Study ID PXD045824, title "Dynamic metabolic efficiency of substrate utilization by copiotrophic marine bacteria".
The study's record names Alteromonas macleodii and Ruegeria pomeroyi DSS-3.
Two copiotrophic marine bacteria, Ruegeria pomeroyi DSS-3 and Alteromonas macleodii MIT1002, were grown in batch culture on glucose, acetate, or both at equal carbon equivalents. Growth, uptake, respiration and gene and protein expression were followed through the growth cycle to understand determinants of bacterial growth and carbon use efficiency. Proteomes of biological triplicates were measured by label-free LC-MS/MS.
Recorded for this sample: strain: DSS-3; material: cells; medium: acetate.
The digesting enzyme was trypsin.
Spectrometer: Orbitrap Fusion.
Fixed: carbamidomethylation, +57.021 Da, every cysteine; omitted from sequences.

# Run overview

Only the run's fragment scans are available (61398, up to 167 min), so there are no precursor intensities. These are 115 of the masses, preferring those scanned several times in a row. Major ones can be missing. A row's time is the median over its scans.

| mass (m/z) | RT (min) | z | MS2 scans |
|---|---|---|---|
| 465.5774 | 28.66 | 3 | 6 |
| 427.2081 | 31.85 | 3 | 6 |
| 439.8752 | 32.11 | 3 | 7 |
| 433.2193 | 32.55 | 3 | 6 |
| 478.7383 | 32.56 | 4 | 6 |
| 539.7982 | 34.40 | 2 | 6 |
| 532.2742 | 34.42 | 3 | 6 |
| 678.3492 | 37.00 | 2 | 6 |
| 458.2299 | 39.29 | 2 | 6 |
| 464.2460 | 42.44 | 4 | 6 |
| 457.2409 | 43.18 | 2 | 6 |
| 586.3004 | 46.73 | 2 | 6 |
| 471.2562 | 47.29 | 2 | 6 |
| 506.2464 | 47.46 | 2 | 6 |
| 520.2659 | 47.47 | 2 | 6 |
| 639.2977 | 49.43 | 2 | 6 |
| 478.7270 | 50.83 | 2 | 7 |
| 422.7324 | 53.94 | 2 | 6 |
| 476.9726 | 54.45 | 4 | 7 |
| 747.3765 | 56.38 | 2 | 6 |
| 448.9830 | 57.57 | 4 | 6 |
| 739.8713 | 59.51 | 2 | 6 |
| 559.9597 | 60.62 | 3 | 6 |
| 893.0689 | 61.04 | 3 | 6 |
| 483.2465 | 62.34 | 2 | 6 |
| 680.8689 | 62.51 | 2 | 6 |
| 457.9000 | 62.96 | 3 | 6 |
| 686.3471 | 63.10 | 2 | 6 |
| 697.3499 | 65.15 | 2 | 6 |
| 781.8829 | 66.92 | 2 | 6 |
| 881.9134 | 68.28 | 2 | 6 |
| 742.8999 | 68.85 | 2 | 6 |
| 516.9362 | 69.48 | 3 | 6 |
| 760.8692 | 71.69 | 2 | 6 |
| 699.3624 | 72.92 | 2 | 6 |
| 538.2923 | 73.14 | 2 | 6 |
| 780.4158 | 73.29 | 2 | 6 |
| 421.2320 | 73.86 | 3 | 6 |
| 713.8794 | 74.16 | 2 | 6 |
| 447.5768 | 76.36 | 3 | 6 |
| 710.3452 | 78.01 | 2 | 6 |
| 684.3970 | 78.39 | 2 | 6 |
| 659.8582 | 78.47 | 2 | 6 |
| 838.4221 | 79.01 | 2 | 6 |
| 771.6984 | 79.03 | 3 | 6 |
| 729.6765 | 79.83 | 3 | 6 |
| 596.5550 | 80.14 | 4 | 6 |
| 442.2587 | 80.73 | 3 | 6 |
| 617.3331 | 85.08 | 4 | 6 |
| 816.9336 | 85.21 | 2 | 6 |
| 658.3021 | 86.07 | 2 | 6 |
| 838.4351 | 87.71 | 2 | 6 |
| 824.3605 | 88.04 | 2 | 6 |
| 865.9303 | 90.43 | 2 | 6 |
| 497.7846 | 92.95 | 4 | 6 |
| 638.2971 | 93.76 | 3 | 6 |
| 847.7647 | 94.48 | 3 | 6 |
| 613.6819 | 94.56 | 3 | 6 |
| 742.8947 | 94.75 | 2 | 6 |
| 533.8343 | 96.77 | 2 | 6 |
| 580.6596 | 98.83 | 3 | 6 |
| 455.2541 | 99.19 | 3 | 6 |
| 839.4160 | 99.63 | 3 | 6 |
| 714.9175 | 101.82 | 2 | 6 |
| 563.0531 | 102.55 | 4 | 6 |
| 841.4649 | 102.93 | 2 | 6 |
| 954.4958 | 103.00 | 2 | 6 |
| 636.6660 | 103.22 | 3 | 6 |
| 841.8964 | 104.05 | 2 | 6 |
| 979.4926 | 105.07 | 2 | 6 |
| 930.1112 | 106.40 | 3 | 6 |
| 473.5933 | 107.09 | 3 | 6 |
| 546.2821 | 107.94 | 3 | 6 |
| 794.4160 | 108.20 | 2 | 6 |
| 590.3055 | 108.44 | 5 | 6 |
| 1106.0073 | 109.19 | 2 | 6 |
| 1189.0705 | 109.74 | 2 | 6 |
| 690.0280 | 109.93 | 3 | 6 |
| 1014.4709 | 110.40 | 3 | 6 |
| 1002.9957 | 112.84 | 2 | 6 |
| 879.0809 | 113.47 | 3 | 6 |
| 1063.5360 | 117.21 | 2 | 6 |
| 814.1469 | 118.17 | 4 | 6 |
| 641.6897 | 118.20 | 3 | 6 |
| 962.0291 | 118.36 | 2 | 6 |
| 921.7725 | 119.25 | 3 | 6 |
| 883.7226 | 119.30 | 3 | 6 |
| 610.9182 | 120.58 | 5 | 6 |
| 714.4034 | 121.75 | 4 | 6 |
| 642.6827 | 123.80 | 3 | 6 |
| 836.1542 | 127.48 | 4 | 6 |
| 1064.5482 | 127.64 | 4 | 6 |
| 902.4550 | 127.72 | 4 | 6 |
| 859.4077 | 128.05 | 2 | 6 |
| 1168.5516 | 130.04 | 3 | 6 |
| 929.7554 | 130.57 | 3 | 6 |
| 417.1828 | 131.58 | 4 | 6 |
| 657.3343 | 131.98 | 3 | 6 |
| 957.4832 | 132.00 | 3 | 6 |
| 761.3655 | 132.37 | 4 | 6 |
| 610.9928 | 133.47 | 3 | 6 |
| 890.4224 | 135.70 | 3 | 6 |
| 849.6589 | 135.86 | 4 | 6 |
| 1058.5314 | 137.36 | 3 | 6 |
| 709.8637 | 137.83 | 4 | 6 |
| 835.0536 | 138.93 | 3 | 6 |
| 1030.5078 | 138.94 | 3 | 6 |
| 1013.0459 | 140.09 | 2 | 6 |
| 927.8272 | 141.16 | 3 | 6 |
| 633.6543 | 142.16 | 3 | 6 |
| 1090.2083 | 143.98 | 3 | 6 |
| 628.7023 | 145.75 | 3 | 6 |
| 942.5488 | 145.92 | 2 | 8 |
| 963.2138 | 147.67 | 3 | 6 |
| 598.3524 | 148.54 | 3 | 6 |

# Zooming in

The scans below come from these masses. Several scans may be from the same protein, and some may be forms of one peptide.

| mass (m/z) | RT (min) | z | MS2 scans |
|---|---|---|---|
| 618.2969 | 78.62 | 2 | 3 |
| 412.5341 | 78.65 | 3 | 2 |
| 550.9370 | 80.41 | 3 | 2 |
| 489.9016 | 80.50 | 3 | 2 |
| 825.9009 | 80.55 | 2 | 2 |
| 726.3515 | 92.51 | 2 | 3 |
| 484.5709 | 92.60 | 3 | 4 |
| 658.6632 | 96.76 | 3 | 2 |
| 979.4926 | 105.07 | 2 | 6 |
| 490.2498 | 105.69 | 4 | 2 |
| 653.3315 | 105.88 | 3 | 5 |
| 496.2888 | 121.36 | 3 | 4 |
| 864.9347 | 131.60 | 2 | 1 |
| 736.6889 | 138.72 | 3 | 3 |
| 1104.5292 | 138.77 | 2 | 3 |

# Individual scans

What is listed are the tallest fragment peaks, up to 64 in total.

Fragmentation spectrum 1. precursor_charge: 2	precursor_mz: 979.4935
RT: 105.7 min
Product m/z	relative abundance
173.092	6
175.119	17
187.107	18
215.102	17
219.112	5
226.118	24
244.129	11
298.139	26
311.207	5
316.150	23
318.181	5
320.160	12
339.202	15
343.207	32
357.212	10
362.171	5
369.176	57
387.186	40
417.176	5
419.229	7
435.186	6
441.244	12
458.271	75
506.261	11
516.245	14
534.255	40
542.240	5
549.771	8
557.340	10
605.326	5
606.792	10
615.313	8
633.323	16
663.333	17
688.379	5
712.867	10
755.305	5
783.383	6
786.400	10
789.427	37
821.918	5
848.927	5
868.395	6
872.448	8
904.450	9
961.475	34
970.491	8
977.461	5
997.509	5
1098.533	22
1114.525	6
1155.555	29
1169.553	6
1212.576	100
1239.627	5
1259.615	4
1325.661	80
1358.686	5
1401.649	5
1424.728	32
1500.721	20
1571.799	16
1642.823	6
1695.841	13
Assigned peaks: 173.092: int TA | 175.119: y1 | 187.107: a2 | 215.102: b2 | 219.112: int AF | 298.139: b3-H2O | 316.150: b3 | 318.181: int AFV | 320.160: int TAF | 343.207: y3-H2O | 369.176: b4-H2O | 387.186: b4 | 419.229: int VTAF | 441.244: y4-NH3 | 458.271: y4 | 506.261: a5 | 516.245: b5-H2O | 534.255: b5 | 549.771: y10++ | 557.340: y5 | 605.326: a6 | 606.792: y12++ | 615.313: b6-H2O | 633.323: b6 | 663.333: y13++ | 688.379: y6 | 712.867: y14++ | 786.400: y15++ | 789.427: y7 | 821.918: y16++ | 872.448: y17++ | 904.450: y8 | 961.475: y9 | 970.491: prec-H2O++ | 997.509: b10 | 1098.533: y10 | 1155.555: y11 | 1169.553: b12 | 1212.576: y12 | 1325.661: y13 | 1401.649: b14 | 1424.728: y14 | 1500.721: b15 | 1571.799: y15 | 1642.823: y16
Leading candidate: DVTAFVLGGHGDTMVPSVR - firm
From: Malate dehydrogenase (mdh, Q5LXE1)
Likely co-fragmented peptide: AATLVPQMGQIQPVSGGAIHYVEAGDPAR, charge 3, m/z 978.50; its peaks: 244.129: b3 | 357.212: b4 | 977.461: y9 | 1114.525: y10 | 1695.841: y17

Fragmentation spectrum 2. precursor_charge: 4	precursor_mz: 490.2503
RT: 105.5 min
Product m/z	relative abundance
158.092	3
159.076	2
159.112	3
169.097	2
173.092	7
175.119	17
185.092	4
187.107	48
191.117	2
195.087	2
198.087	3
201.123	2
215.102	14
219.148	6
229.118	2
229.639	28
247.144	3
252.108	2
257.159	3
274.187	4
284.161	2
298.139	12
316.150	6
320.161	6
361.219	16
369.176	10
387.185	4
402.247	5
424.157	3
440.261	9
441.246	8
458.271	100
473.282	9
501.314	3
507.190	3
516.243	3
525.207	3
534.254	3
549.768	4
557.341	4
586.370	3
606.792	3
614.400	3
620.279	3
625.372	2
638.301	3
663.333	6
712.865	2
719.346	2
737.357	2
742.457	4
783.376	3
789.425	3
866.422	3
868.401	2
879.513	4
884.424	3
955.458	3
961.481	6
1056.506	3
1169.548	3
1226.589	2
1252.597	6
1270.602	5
The same neutral mass as scan 1, at another charge and at about the same time. The peaks in common include scan 1's y4, y5, y7, y9, y10++, y12++, y13++ and y14++.
Assigned peaks: 158.092: y1-NH3 | 173.092: int TA | 175.119: y1 | 185.092: int PS | 187.107: a2 | 195.087: int GH | 201.123: int VT | 215.102: b2 | 219.148: int FV-CO | 229.639: y4++ | 247.144: int FV | 252.108: int GGH | 257.159: y2-NH3 | 274.187: y2 | 284.161: int VPS | 298.139: b3-H2O | 316.150: b3 | 320.161: int TAF | 361.219: y3 | 369.176: b4-H2O | 387.185: b4 | 440.261: y4-H2O | 441.246: y4-NH3 | 458.271: y4 | 516.243: b5-H2O | 534.254: b5 | 549.768: y10++ | 557.341: y5 | 606.792: y12++ | 663.333: y13++ | 712.865: y14++ | 789.425: y7 | 961.481: y9 | 1169.548: b12 | 1252.597: b13-H2O | 1270.602: b13
Leading candidate: DVTAFVLGGHGDTMVPSVR - firm
From: Malate dehydrogenase (mdh, Q5LXE1)

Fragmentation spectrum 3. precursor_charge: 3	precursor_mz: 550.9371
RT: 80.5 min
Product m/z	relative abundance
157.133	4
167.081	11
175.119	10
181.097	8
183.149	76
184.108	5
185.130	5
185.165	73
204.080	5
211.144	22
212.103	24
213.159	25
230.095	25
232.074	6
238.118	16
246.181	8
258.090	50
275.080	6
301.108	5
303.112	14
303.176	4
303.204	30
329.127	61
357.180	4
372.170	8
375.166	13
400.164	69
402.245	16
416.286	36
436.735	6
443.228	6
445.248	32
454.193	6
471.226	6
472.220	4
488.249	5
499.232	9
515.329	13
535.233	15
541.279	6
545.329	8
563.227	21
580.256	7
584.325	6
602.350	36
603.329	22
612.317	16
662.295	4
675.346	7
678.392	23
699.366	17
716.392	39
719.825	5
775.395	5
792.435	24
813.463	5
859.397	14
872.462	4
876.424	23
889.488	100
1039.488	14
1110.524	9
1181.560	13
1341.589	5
Assigned peaks: 185.165: a2 | 213.159: b2 | 246.181: y2 | 303.112: int CAA | 303.204: y3 | 329.127: int PCA | 400.164: int PCAA | 416.286: y4 | 541.279: b5 | 545.329: y5 | 563.227: int PCAAY | 584.325: a6 | 602.350: y6 | 612.317: b6 | 662.295: y12-H2O++ | 699.366: y7-NH3 | 716.392: y7 | 719.825: y13++ | 859.397: y8-NH3 | 876.424: y8 | 1039.488: y9 | 1110.524: y10 | 1181.560: y11 | 1341.589: y12
Leading candidate: VLPCAAYCNGELGVK - firm
From: Malate dehydrogenase (mdh, Q5LXE1)

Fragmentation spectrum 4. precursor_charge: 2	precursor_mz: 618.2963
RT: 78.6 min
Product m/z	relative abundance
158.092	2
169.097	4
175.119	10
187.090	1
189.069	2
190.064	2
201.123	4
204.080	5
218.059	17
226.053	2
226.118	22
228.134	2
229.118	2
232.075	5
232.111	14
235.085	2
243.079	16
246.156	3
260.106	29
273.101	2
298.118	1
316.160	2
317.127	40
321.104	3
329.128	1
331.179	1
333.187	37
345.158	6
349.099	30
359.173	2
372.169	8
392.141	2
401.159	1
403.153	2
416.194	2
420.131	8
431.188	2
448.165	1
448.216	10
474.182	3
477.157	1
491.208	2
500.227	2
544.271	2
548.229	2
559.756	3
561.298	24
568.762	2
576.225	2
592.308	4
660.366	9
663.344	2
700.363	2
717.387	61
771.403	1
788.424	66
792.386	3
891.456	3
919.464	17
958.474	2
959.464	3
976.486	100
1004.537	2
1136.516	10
Assigned peaks: 158.092: y1-NH3 | 175.119: y1 | 189.069: int GM | 190.064: int CG-CO | 201.123: int LD-CO | 218.059: int CG | 228.134: int AGV | 229.118: int LD | 232.111: a2 | 246.156: y2 | 260.106: b2 | 316.160: y3-NH3 | 317.127: b3 | 333.187: y3 | 349.099: int CGM | 359.173: int MAGV | 431.188: y4-NH3 | 448.165: b4 | 448.216: y4 | 544.271: y5-NH3 | 548.229: a6 | 559.756: y11-H2O++ | 561.298: y5 | 568.762: y11++ | 576.225: b6 | 660.366: y6 | 700.363: y7-NH3 | 717.387: y7 | 771.403: y8-NH3 | 788.424: y8 | 919.464: y9 | 958.474: y10-H2O | 959.464: y10-NH3 | 976.486: y10 | 1136.516: y11
Leading candidate: VCGMAGVLDSAR - firm
From: Malate dehydrogenase (mdh, Q5LXE1)

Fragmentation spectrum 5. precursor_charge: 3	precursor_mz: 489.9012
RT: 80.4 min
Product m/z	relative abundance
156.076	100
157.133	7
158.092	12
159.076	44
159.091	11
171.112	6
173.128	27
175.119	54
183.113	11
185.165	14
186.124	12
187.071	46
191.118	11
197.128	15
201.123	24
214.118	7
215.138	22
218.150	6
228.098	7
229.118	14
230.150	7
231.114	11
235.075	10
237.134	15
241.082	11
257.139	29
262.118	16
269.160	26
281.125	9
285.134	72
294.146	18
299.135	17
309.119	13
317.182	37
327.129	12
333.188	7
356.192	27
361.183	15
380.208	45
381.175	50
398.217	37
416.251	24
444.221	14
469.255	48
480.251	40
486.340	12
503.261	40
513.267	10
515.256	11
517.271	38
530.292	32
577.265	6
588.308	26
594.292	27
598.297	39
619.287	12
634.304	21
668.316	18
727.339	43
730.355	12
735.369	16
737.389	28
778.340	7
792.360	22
Assigned peaks: 230.150: y2-CH4SO | 257.139: a2 | 285.134: b2 | 294.146: y2 | 317.182: y3-CH4SO | 361.183: int FNV | 380.208: b3-H2O | 381.175: y3 | 398.217: b3 | 416.251: y4-CH4SO | 469.255: b4 | 480.251: y4 | 530.292: y5-CH4SO | 577.265: y5-NH3 | 594.292: y5 | 598.297: b5 | 727.339: b6
Leading candidate: HFLAEEFNVSM(ox)K - firm
From: Malate dehydrogenase (mdh, Q5LXE1)

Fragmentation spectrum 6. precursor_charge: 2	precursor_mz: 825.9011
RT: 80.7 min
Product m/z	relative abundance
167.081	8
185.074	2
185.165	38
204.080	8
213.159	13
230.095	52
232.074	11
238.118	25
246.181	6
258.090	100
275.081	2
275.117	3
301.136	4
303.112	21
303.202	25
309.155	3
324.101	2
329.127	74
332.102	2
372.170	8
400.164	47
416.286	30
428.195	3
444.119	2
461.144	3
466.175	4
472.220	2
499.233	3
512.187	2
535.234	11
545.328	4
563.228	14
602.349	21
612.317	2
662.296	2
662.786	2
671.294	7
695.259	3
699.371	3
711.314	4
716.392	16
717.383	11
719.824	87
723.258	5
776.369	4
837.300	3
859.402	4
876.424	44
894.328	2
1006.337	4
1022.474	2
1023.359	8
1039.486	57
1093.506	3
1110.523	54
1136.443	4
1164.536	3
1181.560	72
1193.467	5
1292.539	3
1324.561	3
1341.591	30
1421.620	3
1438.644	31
The same neutral mass as scan 3, at another charge and at about the same time. Recurring here: that scan's y6, y7, y8, y9, y10, y11, y12 and y13++.
Assigned peaks: 185.165: a2 | 204.080: int CA-CO | 213.159: b2 | 230.095: int PC-CO | 232.074: int CA | 246.181: y2 | 258.090: int PC | 275.081: int CN | 303.112: int CAA | 303.202: y3 | 324.101: int YC | 329.127: int PCA | 332.102: int CNG | 400.164: int PCAA | 416.286: y4 | 461.144: int CNGE | 466.175: int CAAY | 545.328: y5 | 563.228: int PCAAY | 602.349: y6 | 612.317: b6 | 662.296: y12-H2O++ | 662.786: y12-NH3++ | 671.294: y12++ | 699.371: y7-NH3 | 711.314: y13-NH3++ | 716.392: y7 | 719.824: y13++ | 723.258: int PCAAYC | 776.369: y14++ | 859.402: y8-NH3 | 876.424: y8 | 1039.486: y9 | 1093.506: y10-NH3 | 1110.523: y10 | 1164.536: y11-NH3 | 1181.560: y11 | 1324.561: y12-NH3 | 1341.591: y12 | 1421.620: y13-NH3 | 1438.644: y13
Leading candidate: VLPCAAYCNGELGVK - firm
From: Malate dehydrogenase (mdh, Q5LXE1)

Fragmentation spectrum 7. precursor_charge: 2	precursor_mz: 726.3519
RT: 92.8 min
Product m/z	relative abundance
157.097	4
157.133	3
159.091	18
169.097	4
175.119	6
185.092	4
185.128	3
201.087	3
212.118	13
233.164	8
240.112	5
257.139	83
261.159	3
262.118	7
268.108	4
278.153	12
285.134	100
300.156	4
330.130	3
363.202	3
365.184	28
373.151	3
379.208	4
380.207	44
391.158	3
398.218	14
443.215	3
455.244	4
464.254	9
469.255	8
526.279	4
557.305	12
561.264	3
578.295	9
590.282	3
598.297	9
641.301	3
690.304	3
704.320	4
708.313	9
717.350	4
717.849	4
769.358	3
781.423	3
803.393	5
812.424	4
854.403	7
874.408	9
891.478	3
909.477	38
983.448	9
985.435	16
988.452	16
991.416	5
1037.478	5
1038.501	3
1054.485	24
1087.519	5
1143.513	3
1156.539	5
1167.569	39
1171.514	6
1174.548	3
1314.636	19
Against scan 5, this peptide measures about 15.99 Da lighter. Shared peaks include that scan's b2, b3, b4 and b5. Moved by the same mass: that scan's y2 to 278.153, y3 to 365.184, y4 to 464.254, y5 to 578.295.
Assigned peaks: 157.133: int LA-CO | 185.128: int LA | 201.087: int AE | 233.164: int FL-CO | 257.139: a2 | 261.159: int FL | 262.118: int FN | 278.153: y2 | 285.134: b2 | 330.130: int AEE | 365.184: y3 | 373.151: int EFN-H2O | 380.207: b3-H2O | 391.158: int EFN | 398.218: b3 | 443.215: int LAEE | 464.254: y4 | 469.255: b4 | 561.264: y5-NH3 | 578.295: y5 | 598.297: b5 | 717.350: prec-H2O++ | 717.849: prec-H2O++ isotope | 854.403: y7 | 874.408: b7 | 983.448: y8 | 988.452: b8 | 1054.485: y9 | 1087.519: b9 | 1156.539: b10-H2O | 1167.569: y10 | 1174.548: b10 | 1314.636: y11
Leading candidate: HFLAEEFNVSMK - firm
From: Malate dehydrogenase (mdh, Q5LXE1)

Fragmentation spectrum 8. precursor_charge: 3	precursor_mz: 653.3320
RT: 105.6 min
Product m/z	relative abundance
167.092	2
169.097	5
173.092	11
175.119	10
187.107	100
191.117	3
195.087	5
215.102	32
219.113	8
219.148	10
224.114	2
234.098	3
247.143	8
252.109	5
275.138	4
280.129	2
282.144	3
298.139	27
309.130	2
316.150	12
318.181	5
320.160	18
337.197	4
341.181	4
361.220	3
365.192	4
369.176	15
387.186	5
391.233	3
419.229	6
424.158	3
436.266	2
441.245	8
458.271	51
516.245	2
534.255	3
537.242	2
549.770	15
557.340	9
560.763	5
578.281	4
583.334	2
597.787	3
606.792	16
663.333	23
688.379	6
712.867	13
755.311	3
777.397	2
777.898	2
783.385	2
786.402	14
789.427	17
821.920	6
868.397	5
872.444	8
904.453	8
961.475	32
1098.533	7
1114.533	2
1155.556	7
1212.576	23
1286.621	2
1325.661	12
The same neutral mass as scan 1, in a different charge state and at about the same time. Shared peaks include scan 1's y12, y12++, y13, y13++, y14++, y15++, y16++ and y17++.
Assigned peaks: 167.092: int GH-CO | 173.092: int TA | 175.119: y1 | 187.107: a2 | 191.117: int AF-CO | 195.087: int GH | 215.102: b2 | 219.113: int AF | 219.148: int FV-CO | 247.143: int FV | 252.109: int GGH | 298.139: b3-H2O | 309.130: int GGHG | 316.150: b3 | 318.181: int AFV | 320.160: int TAF | 361.220: y3 | 365.192: int LGGH | 369.176: b4-H2O | 387.186: b4 | 419.229: int VTAF | 441.245: y4-NH3 | 458.271: y4 | 516.245: b5-H2O | 534.255: b5 | 549.770: y10++ | 557.340: y5 | 578.281: y11++ | 597.787: y12-H2O++ | 606.792: y12++ | 663.333: y13++ | 688.379: y6 | 712.867: y14++ | 777.397: y15-H2O++ | 777.898: y15-H2O++ isotope | 786.402: y15++ | 789.427: y7 | 821.920: y16++ | 872.444: y17++ | 904.453: y8 | 961.475: y9 | 1098.533: y10 | 1155.556: y11 | 1212.576: y12 | 1325.661: y13
Leading candidate: DVTAFVLGGHGDTMVPSVR - firm
From: Malate dehydrogenase (mdh, Q5LXE1)

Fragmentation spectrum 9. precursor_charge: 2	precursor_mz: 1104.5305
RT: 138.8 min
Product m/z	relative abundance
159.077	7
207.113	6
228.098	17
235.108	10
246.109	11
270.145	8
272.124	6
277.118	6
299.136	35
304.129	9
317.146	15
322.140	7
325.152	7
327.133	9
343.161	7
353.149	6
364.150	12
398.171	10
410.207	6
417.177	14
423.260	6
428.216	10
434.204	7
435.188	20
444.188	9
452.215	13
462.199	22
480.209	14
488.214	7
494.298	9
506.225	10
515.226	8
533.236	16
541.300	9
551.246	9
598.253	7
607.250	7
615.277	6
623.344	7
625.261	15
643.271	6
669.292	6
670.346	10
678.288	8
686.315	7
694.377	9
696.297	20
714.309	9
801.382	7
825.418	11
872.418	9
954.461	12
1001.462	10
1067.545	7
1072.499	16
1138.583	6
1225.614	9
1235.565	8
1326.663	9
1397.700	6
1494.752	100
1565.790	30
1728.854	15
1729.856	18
Assigned peaks: 159.077: b2 | 207.113: int AY-CO | 228.098: b3-H2O | 235.108: int AY | 246.109: b3 | 270.145: int PAT | 272.124: int AEA | 299.136: b4-H2O | 304.129: int SAY-H2O | 317.146: b4 | 322.140: int SAY | 327.133: int YY | 364.150: int EAY | 398.171: int AYY | 423.260: y3 | 428.216: int PATSA | 435.188: int AEAY | 452.215: a5 | 462.199: b5-H2O | 480.209: b5 | 494.298: y4 | 541.300: int PATSAI | 615.277: a6 | 623.344: y5 | 625.261: b6-H2O | 643.271: b6 | 686.315: a7 | 694.377: y6 | 696.297: b7-H2O | 714.309: b7 | 825.418: y7 | 954.461: y8 | 1067.545: y9 | 1138.583: y10 | 1225.614: y11 | 1326.663: y12 | 1397.700: y13 | 1494.752: y14 | 1565.790: y15 | 1728.854: y16 | 1729.856: y16 isotope
Leading candidate: TGSAYYAPATSAIEMAEAYLK - firm
From: Malate dehydrogenase (mdh, Q5LXE1)

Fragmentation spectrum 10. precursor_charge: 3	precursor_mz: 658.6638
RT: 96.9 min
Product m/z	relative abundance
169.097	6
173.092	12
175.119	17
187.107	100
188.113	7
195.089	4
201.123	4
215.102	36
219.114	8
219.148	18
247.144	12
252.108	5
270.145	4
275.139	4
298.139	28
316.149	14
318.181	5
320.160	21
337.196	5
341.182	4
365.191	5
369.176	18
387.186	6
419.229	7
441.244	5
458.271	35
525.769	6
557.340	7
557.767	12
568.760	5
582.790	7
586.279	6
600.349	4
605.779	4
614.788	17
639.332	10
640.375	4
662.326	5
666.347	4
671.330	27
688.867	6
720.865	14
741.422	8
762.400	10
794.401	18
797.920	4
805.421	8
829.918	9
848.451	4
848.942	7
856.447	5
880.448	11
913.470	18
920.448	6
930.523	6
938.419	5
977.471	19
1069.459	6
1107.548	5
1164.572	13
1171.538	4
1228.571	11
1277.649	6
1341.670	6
Relative to scan 8, the neutral mass is about 16.00 Da heavier. Shared peaks include that scan's b2, b3, b4, y1, y4 and y5. Moved by the same mass, divided by the ion's charge: that scan's y7 to 805.421, y8 to 920.448, y9 to 977.471, y10++ to 557.767, y11++ to 586.279.
Assigned peaks: 173.092: int TA | 175.119: y1 | 187.107: a2 | 188.113: a2 isotope | 195.089: int GH | 201.123: int VT | 215.102: b2 | 219.114: int AF | 219.148: int FV-CO | 247.144: int FV | 252.108: int GGH | 298.139: b3-H2O | 316.149: b3 | 318.181: int AFV | 320.160: int TAF | 365.191: int LGGH | 369.176: b4-H2O | 387.186: b4 | 419.229: int VTAF | 441.244: y4-NH3 | 458.271: y4 | 525.769: y10-CH4SO++ | 557.340: y5 | 557.767: y10++ | 582.790: y12-CH4SO++ | 586.279: y11++ | 605.779: y12-H2O++ | 614.788: y12++ | 639.332: y13-CH4SO++ | 640.375: y6-CH4SO | 662.326: y13-H2O++ | 671.330: y13++ | 688.867: y14-CH4SO++ | 720.865: y14++ | 741.422: y7-CH4SO | 762.400: y15-CH4SO++ | 794.401: y15++ | 797.920: y16-CH4SO++ | 805.421: y7 | 829.918: y16++ | 856.447: y8-CH4SO | 880.448: y17++ | 913.470: y9-CH4SO | 920.448: y8 | 977.471: y9 | 1107.548: y11-CH4SO | 1164.572: y12-CH4SO | 1228.571: y12 | 1277.649: y13-CH4SO
Leading candidate: DVTAFVLGGHGDTM(ox)VPSVR - firm
From: Malate dehydrogenase (mdh, Q5LXE1)

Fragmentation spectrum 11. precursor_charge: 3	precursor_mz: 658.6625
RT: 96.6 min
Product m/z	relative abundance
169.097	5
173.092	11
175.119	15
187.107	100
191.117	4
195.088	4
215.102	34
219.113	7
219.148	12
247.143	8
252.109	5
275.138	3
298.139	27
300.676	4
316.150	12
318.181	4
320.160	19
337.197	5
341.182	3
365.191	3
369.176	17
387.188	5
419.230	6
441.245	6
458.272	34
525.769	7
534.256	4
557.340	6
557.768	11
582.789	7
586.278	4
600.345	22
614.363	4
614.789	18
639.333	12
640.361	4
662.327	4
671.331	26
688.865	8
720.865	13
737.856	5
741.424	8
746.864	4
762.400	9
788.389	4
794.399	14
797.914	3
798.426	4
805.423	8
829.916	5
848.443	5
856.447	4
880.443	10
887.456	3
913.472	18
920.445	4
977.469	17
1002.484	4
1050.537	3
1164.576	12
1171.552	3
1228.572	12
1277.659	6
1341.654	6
The same precursor as scan 10 and at about the same time. Recurring here: scan 10's y11++, y12, y12++, y13++, y14++, y15++, y16++ and y17++.
Assigned peaks: 173.092: int TA | 175.119: y1 | 187.107: a2 | 191.117: int AF-CO | 195.088: int GH | 215.102: b2 | 219.113: int AF | 219.148: int FV-CO | 247.143: int FV | 252.109: int GGH | 298.139: b3-H2O | 316.150: b3 | 318.181: int AFV | 320.160: int TAF | 365.191: int LGGH | 369.176: b4-H2O | 387.188: b4 | 419.230: int VTAF | 441.245: y4-NH3 | 458.272: y4 | 525.769: y10-CH4SO++ | 534.256: b5 | 557.340: y5 | 557.768: y10++ | 582.789: y12-CH4SO++ | 586.278: y11++ | 614.789: y12++ | 639.333: y13-CH4SO++ | 662.327: y13-H2O++ | 671.331: y13++ | 688.865: y14-CH4SO++ | 720.865: y14++ | 741.424: y7-CH4SO | 762.400: y15-CH4SO++ | 788.389: y7-NH3 | 794.399: y15++ | 797.914: y16-CH4SO++ | 805.423: y7 | 829.916: y16++ | 848.443: y17-CH4SO++ | 856.447: y8-CH4SO | 880.443: y17++ | 913.472: y9-CH4SO | 920.445: y8 | 977.469: y9 | 1050.537: y10-CH4SO | 1164.576: y12-CH4SO | 1171.552: y11 | 1228.572: y12 | 1277.659: y13-CH4SO | 1341.654: y13
Leading candidate: DVTAFVLGGHGDTM(ox)VPSVR - firm
From: Malate dehydrogenase (mdh, Q5LXE1)

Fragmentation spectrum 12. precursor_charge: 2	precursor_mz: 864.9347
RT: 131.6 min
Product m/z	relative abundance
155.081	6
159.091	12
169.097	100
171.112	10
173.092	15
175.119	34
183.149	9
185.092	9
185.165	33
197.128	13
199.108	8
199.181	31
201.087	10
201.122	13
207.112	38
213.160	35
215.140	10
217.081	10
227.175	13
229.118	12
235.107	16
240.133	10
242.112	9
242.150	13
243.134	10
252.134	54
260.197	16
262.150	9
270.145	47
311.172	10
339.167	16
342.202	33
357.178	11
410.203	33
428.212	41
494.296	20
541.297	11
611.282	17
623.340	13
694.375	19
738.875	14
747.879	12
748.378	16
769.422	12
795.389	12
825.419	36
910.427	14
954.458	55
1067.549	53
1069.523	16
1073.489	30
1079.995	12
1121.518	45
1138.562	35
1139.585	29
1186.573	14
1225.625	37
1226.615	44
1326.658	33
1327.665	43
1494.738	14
Against scan 9, this peptide measures about 479.19 Da lighter. The peaks in common include scan 9's y4, y5, y6, y7, y8, y9, y12 and y14.
Assigned peaks: 207.112: a2 | 235.107: b2 | 240.133: int APA | 252.134: int PAT-H2O | 260.197: y2 | 270.145: int PAT | 357.178: int PATS | 428.212: int PATSA | 494.296: y4 | 541.297: int PATSAI | 623.340: y5 | 694.375: y6 | 738.875: y14-H2O++ | 747.879: y14++ | 748.378: y14++ isotope | 825.419: y7 | 954.458: y8 | 1067.549: y9 | 1326.658: y12 | 1327.665: y12 isotope | 1494.738: y14
Leading candidate: YAPATSAIEMAEAYLK - good
From: Malate dehydrogenase (mdh, Q5LXE1)

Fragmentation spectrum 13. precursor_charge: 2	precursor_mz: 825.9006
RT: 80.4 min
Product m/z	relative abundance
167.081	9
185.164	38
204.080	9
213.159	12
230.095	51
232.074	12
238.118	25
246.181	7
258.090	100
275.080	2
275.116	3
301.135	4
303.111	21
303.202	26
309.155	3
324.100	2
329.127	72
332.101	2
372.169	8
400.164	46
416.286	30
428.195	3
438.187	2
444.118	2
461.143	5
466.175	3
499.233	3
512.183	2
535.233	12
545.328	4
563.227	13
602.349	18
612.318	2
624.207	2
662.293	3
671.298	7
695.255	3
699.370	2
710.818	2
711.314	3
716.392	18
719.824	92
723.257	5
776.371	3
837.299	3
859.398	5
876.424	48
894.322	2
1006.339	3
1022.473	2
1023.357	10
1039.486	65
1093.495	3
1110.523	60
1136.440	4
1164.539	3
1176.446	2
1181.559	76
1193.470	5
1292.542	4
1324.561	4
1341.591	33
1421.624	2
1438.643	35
Same precursor as scan 6 and at about the same time. Recurring here: scan 6's y9, y10, y11, y12, y12++, y13, y13++ and y14++.
Assigned peaks: 185.164: a2 | 204.080: int CA-CO | 213.159: b2 | 230.095: int PC-CO | 232.074: int CA | 246.181: y2 | 258.090: int PC | 275.080: int CN | 303.111: int CAA | 303.202: y3 | 324.100: int YC | 329.127: int PCA | 332.101: int CNG | 400.164: int PCAA | 416.286: y4 | 461.143: int CNGE | 466.175: int CAAY | 545.328: y5 | 563.227: int PCAAY | 602.349: y6 | 612.318: b6 | 662.293: y12-H2O++ | 671.298: y12++ | 699.370: y7-NH3 | 710.818: y13-H2O++ | 711.314: y13-NH3++ | 716.392: y7 | 719.824: y13++ | 723.257: int PCAAYC | 776.371: y14++ | 859.398: y8-NH3 | 876.424: y8 | 1039.486: y9 | 1093.495: y10-NH3 | 1110.523: y10 | 1164.539: y11-NH3 | 1181.559: y11 | 1324.561: y12-NH3 | 1341.591: y12 | 1421.624: y13-NH3 | 1438.643: y13
Leading candidate: VLPCAAYCNGELGVK - firm
From: Malate dehydrogenase (mdh, Q5LXE1)

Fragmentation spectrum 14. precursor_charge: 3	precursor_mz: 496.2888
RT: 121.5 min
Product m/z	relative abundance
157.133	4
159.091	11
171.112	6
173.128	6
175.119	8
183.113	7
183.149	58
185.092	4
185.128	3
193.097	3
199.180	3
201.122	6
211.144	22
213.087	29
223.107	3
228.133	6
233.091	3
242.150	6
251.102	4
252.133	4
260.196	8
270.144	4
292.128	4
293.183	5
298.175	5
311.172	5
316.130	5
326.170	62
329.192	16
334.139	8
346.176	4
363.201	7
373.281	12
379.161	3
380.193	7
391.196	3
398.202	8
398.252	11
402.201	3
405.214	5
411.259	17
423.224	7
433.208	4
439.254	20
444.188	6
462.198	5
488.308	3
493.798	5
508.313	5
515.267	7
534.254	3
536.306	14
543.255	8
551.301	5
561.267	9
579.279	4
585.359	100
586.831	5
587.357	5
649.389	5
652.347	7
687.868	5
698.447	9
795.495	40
Assigned peaks: 223.107: a2 | 228.133: int VAG | 233.091: b2-H2O | 242.150: int AGI | 251.102: b2 | 260.196: y2 | 293.183: y5++ | 326.170: int LPD | 334.139: b3-H2O | 373.281: y3 | 398.252: y7++ | 423.224: int PLPD | 433.208: b4-H2O | 439.254: int LPDL | 488.308: y4 | 536.306: int PLPDL | 561.267: b6-H2O | 579.279: b6 | 585.359: y5 | 649.389: int PLPDLI | 698.447: y6 | 795.495: y7
Leading candidate: YSTVAGIPLPDLIK - firm
From: Malate dehydrogenase (mdh, Q5LXE1)

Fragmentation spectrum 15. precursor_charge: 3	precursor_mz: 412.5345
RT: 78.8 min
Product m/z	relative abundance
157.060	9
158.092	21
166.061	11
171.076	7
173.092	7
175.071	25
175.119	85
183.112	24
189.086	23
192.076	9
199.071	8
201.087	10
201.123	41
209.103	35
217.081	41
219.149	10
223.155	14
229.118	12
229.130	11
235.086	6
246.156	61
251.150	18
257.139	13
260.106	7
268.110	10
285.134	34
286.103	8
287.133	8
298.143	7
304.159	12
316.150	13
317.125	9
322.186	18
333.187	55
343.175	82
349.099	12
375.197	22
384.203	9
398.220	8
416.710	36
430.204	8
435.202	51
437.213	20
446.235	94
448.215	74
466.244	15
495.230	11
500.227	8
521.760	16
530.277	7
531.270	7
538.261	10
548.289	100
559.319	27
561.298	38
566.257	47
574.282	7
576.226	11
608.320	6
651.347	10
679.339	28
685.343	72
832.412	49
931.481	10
The same neutral mass as scan 4, at another charge and at about the same time. Shared peaks include that scan's b2, b3, b6, y1, y2, y3, y4 and y5.
Assigned peaks: 158.092: y1-NH3 | 175.119: y1 | 229.130: y2-NH3 | 246.156: y2 | 260.106: b2 | 316.150: int LDS | 317.125: b3 | 333.187: y3 | 349.099: int CGM | 430.204: y4-H2O | 448.215: y4 | 561.298: y5 | 576.226: b6
Leading candidate: VCGMAGVLDSAR - firm
From: Malate dehydrogenase (mdh, Q5LXE1)
Likely co-fragmented peptide: AHLDELIAEAR, charge 3, m/z 413.22; its peaks: 209.103: b2 | 322.186: b3 | 375.197: y3 | 437.213: b4 | 446.235: y4 | 559.319: y5 | 566.257: b5 | 679.339: b6

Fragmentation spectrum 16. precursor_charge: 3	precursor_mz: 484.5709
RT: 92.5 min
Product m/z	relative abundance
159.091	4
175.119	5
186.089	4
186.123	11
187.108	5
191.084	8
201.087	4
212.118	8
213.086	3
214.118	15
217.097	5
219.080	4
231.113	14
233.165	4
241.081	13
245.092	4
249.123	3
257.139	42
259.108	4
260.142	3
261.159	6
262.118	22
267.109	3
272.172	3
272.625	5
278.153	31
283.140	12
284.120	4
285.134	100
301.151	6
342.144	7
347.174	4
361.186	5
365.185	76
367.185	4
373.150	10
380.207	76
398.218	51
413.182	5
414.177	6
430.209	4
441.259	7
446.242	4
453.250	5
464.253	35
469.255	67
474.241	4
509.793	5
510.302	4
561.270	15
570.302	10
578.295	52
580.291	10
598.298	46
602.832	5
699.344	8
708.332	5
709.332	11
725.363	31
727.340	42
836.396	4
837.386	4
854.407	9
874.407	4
Same neutral mass as scan 7, at another charge and at about the same time. Shared peaks include scan 7's b4, b5, b7, y2, y3, y4, y5 and y7.
Assigned peaks: 186.123: int NV-CO | 187.108: int VS | 191.084: int SM-CO | 201.087: int AE | 214.118: int NV | 219.080: int SM | 233.165: int FL-CO | 257.139: a2 | 260.142: y2-H2O | 261.159: int FL | 262.118: int FN | 278.153: y2 | 283.140: int NVS-H2O | 285.134: b2 | 301.151: int NVS | 347.174: y3-H2O | 361.186: int FNV | 365.185: y3 | 380.207: b3-H2O | 398.218: b3 | 441.259: a4 | 446.242: y4-H2O | 464.253: y4 | 469.255: b4 | 561.270: y5-NH3 | 570.302: a5 | 578.295: y5 | 580.291: b5-H2O | 598.298: b5 | 699.344: a6 | 708.332: y6-NH3 | 709.332: b6-H2O | 725.363: y6 | 727.340: b6 | 836.396: y7-H2O | 837.386: y7-NH3 | 854.407: y7 | 874.407: b7
Leading candidate: HFLAEEFNVSMK - firm
From: Malate dehydrogenase (mdh, Q5LXE1)

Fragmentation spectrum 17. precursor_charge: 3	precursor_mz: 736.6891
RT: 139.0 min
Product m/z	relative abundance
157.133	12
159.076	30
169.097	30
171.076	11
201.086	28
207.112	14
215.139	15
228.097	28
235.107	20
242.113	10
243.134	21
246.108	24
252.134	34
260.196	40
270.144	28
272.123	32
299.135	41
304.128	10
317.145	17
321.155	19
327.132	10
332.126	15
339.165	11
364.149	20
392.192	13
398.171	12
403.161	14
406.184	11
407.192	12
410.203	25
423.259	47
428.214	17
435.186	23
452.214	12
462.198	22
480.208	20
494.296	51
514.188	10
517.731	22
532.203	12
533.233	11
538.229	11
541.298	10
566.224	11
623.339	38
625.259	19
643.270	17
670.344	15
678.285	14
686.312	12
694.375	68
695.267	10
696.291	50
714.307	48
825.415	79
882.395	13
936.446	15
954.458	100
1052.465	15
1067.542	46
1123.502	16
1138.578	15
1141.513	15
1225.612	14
Same neutral mass as scan 9, at another charge and at about the same time. Recurring here: scan 9's y4, y5, y6, y7, y8, y9, y10 and y11.
Assigned peaks: 159.076: b2 | 169.097: int AP | 201.086: int AE | 207.112: int AY-CO | 215.139: int IE-CO | 228.097: b3-H2O | 235.107: int AY | 243.134: int IE | 246.108: b3 | 252.134: int PAT-H2O | 260.196: y2 | 270.144: int PAT | 272.123: int AEA | 299.135: b4-H2O | 317.145: b4 | 327.132: int YY | 332.126: int EMA | 364.149: int EAY | 398.171: int AYY | 403.161: int MAEA | 423.259: y3 | 428.214: int PATSA | 435.186: int AEAY | 452.214: a5 | 462.198: b5-H2O | 480.208: b5 | 494.296: y4 | 541.298: int PATSAI | 623.339: y5 | 625.259: b6-H2O | 643.270: b6 | 686.312: a7 | 694.375: y6 | 696.291: b7-H2O | 714.307: b7 | 825.415: y7 | 882.395: b9 | 936.446: y8-H2O | 954.458: y8 | 1052.465: b11-H2O | 1067.542: y9 | 1123.502: b12-H2O | 1138.578: y10 | 1141.513: b12 | 1225.612: y11
Leading candidate: TGSAYYAPATSAIEMAEAYLK - firm
From: Malate dehydrogenase (mdh, Q5LXE1)

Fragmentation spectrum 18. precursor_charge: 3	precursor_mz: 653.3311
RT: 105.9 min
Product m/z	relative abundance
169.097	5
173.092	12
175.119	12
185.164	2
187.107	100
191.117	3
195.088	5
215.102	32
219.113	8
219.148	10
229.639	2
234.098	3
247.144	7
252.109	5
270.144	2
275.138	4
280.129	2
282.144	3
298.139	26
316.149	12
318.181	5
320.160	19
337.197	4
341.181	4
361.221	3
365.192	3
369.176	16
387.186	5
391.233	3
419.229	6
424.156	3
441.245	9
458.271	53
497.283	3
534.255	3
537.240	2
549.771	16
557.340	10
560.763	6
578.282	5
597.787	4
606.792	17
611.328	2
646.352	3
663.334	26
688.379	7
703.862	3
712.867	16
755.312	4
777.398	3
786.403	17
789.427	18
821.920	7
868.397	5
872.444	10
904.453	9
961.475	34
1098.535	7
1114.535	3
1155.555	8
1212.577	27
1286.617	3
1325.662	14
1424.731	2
The same neutral mass as scan 2, at another charge and at about the same time. Shared peaks include scan 2's y4++, y5, y7, y9, y10++, y12++, y13++ and y14++.
Assigned peaks: 173.092: int TA | 175.119: y1 | 187.107: a2 | 191.117: int AF-CO | 195.088: int GH | 215.102: b2 | 219.113: int AF | 219.148: int FV-CO | 229.639: y4++ | 247.144: int FV | 252.109: int GGH | 298.139: b3-H2O | 316.149: b3 | 318.181: int AFV | 320.160: int TAF | 361.221: y3 | 365.192: int LGGH | 369.176: b4-H2O | 387.186: b4 | 419.229: int VTAF | 441.245: y4-NH3 | 458.271: y4 | 534.255: b5 | 549.771: y10++ | 557.340: y5 | 578.282: y11++ | 597.787: y12-H2O++ | 606.792: y12++ | 663.334: y13++ | 688.379: y6 | 703.862: y14-H2O++ | 712.867: y14++ | 777.398: y15-H2O++ | 786.403: y15++ | 789.427: y7 | 821.920: y16++ | 872.444: y17++ | 904.453: y8 | 961.475: y9 | 1098.535: y10 | 1155.555: y11 | 1212.577: y12 | 1325.662: y13 | 1424.731: y14
Leading candidate: DVTAFVLGGHGDTMVPSVR - firm
From: Malate dehydrogenase (mdh, Q5LXE1)

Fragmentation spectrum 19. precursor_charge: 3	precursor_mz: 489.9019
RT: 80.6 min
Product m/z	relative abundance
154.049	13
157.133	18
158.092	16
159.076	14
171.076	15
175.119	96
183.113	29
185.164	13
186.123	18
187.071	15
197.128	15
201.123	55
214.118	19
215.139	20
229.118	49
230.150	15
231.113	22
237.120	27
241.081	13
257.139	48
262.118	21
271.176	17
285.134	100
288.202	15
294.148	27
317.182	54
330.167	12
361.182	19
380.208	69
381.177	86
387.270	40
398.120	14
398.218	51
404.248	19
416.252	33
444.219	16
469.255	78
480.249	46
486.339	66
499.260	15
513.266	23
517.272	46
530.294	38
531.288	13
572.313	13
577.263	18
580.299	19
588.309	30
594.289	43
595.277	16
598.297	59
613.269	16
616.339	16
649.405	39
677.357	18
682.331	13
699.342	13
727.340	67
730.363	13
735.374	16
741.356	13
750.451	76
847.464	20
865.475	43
The same precursor as scan 5 and at about the same time. Shared peaks include scan 5's b3, b4, b5, b6, y2, y3, y4 and y5.
Assigned peaks: 230.150: y2-CH4SO | 257.139: a2 | 285.134: b2 | 294.148: y2 | 317.182: y3-CH4SO | 380.208: b3-H2O | 381.177: y3 | 398.218: b3 | 416.252: y4-CH4SO | 444.219: y11+++ | 469.255: b4 | 480.249: y4 | 530.294: y5-CH4SO | 577.263: y5-NH3 | 594.289: y5 | 598.297: b5 | 677.357: y6-CH4SO | 699.342: a6 | 727.340: b6 | 741.356: y6
Leading candidate: HFLAEEFNVSM(ox)K - firm
From: Malate dehydrogenase (mdh, Q5LXE1)

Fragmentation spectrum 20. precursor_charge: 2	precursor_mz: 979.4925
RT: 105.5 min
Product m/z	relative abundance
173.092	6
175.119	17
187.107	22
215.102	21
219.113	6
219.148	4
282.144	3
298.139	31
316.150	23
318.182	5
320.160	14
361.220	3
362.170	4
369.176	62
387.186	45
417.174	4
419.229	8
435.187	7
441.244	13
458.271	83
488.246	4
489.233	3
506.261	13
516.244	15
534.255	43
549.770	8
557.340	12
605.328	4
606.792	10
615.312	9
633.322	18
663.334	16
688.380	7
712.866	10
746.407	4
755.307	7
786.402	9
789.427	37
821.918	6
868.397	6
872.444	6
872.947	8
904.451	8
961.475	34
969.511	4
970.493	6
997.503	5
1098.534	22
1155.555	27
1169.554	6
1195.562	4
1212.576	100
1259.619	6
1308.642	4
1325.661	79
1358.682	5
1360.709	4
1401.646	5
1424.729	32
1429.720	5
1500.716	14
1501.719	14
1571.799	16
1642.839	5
Same neutral mass as scan 18, in a different charge state and at about the same time. Recurring here: that scan's y12++, y13, y13++, y14, y14++, y15++, y16++ and y17++.
Assigned peaks: 173.092: int TA | 175.119: y1 | 187.107: a2 | 215.102: b2 | 219.113: int AF | 298.139: b3-H2O | 316.150: b3 | 318.182: int AFV | 320.160: int TAF | 361.220: y3 | 369.176: b4-H2O | 387.186: b4 | 419.229: int VTAF | 441.244: y4-NH3 | 458.271: y4 | 506.261: a5 | 516.244: b5-H2O | 534.255: b5 | 549.770: y10++ | 557.340: y5 | 605.328: a6 | 606.792: y12++ | 615.312: b6-H2O | 633.322: b6 | 663.334: y13++ | 688.380: y6 | 712.866: y14++ | 746.407: b7 | 786.402: y15++ | 789.427: y7 | 821.918: y16++ | 872.444: y17++ | 872.947: y17++ isotope | 904.451: y8 | 961.475: y9 | 969.511: a10 | 970.493: prec-H2O++ | 997.503: b10 | 1098.534: y10 | 1155.555: y11 | 1169.554: b12 | 1212.576: y12 | 1308.642: y13-NH3 | 1325.661: y13 | 1401.646: b14 | 1424.729: y14 | 1500.716: b15 | 1501.719: b15 isotope | 1571.799: y15 | 1642.839: y16
Leading candidate: DVTAFVLGGHGDTMVPSVR - firm
From: Malate dehydrogenase (mdh, Q5LXE1)

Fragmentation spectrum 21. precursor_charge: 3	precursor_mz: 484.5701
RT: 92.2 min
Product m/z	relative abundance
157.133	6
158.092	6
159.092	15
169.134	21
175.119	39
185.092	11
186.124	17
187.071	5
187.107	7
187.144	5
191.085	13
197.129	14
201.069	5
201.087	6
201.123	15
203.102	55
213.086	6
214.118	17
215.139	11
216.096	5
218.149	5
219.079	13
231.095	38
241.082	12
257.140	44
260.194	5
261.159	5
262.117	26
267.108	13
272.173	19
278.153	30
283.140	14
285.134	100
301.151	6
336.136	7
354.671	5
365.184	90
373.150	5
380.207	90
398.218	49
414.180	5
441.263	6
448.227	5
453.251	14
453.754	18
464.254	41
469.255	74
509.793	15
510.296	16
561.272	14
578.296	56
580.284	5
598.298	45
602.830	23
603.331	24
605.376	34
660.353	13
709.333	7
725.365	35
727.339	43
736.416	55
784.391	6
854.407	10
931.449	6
The same neutral mass as scan 7, at another charge. Recurring here: that scan's b3, b4, b5, y2, y3, y4, y5 and y7.
Assigned peaks: 186.124: int NV-CO | 187.107: int VS | 191.085: int SM-CO | 201.069: int SM-H2O | 201.087: int AE | 214.118: int NV | 219.079: int SM | 257.140: a2 | 261.159: int FL | 262.117: int FN | 278.153: y2 | 283.140: int NVS-H2O | 285.134: b2 | 301.151: int NVS | 354.671: y6-NH3++ | 365.184: y3 | 380.207: b3-H2O | 398.218: b3 | 441.263: a4 | 464.254: y4 | 469.255: b4 | 561.272: y5-NH3 | 578.296: y5 | 580.284: b5-H2O | 598.298: b5 | 709.333: b6-H2O | 725.365: y6 | 727.339: b6 | 854.407: y7
Leading candidate: HFLAEEFNVSMK - firm
From: Malate dehydrogenase (mdh, Q5LXE1)

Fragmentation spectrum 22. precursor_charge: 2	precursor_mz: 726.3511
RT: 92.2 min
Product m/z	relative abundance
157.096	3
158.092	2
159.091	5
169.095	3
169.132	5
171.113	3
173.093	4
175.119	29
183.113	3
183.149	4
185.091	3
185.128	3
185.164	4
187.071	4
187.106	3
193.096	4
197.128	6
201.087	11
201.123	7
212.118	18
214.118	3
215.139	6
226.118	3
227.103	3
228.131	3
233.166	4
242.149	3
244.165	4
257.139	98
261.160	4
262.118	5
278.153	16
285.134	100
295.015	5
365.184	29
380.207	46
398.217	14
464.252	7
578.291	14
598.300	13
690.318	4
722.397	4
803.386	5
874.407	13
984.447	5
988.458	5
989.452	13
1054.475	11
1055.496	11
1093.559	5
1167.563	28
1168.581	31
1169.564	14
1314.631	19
Same neutral mass as scan 21, in a different charge state and at about the same time. Shared peaks include that scan's b2, b3, b5, y2, y3, y4 and y5.
Assigned peaks: 169.095: int VS-H2O | 173.093: int AE-CO | 185.128: int LA | 187.106: int VS | 201.087: int AE | 214.118: int NV | 233.166: int FL-CO | 257.139: a2 | 261.160: int FL | 262.118: int FN | 278.153: y2 | 285.134: b2 | 365.184: y3 | 380.207: b3-H2O | 398.217: b3 | 464.252: y4 | 578.291: y5 | 598.300: b5 | 874.407: b7 | 988.458: b8 | 1054.475: y9 | 1167.563: y10 | 1314.631: y11
Leading candidate: HFLAEEFNVSMK - firm
From: Malate dehydrogenase (mdh, Q5LXE1)

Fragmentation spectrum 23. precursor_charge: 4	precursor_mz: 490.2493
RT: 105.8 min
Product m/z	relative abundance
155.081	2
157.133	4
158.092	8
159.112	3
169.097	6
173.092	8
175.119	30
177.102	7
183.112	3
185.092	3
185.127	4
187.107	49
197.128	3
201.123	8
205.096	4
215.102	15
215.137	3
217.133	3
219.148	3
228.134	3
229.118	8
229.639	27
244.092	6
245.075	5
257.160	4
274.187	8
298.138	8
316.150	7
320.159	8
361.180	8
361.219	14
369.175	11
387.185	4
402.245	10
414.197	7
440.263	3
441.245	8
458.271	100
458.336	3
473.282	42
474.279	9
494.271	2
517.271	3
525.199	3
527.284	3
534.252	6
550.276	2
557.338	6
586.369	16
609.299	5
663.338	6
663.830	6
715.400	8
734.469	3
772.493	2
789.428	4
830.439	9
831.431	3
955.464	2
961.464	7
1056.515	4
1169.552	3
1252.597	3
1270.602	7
The same neutral mass as scan 20, in a different charge state and at about the same time. The peaks in common include that scan's b12, y1, y3, y4, y5, y7, y9 and y13++.
Assigned peaks: 155.081: int TA-H2O | 158.092: y1-NH3 | 173.092: int TA | 175.119: y1 | 183.112: int VT-H2O | 185.092: int PS | 187.107: a2 | 197.128: int VP | 201.123: int VT | 215.102: b2 | 228.134: int LGG | 229.639: y4++ | 257.160: y2-NH3 | 274.187: y2 | 298.138: b3-H2O | 316.150: b3 | 320.159: int TAF | 361.219: y3 | 369.175: b4-H2O | 387.185: b4 | 440.263: y4-H2O | 441.245: y4-NH3 | 458.271: y4 | 534.252: b5 | 557.338: y5 | 663.338: y13++ | 789.428: y7 | 961.464: y9 | 1169.552: b12 | 1252.597: b13-H2O | 1270.602: b13
Leading candidate: DVTAFVLGGHGDTMVPSVR - firm
From: Malate dehydrogenase (mdh, Q5LXE1)

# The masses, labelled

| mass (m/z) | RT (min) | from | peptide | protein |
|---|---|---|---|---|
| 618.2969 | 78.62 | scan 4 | VCGMAGVLDSAR | mdh |
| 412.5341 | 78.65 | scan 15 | VCGMAGVLDSAR | mdh |
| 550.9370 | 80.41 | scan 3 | VLPCAAYCNGELGVK | mdh |
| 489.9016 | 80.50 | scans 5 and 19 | HFLAEEFNVSM(ox)K | mdh |
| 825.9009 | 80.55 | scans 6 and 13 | VLPCAAYCNGELGVK | mdh |
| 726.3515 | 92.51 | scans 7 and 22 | HFLAEEFNVSMK | mdh |
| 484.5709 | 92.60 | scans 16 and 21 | HFLAEEFNVSMK | mdh |
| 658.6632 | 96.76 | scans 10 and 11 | DVTAFVLGGHGDTM(ox)VPSVR | mdh |
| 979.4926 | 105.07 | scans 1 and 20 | DVTAFVLGGHGDTMVPSVR | mdh |
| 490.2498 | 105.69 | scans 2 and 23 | DVTAFVLGGHGDTMVPSVR | mdh |
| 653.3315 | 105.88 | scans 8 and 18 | DVTAFVLGGHGDTMVPSVR | mdh |
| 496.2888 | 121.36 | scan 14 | YSTVAGIPLPDLIK | mdh |
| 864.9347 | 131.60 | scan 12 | YAPATSAIEMAEAYLK | mdh |
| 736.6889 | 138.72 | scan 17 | TGSAYYAPATSAIEMAEAYLK | mdh |
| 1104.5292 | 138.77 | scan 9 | TGSAYYAPATSAIEMAEAYLK | mdh |

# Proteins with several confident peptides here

- Scans 1, 2, 3, 4, 5, 6, 7, 8, 9, 10, 11, 12, 13, 14, 15, 16, 17, 18, 19, 20, 21, 22 and 23: 7 peptides of Malate dehydrogenase (mdh, Q5LXE1). These scans cover residues 141-152, 155-199, 228-248 and 253-267 of its 320 residues.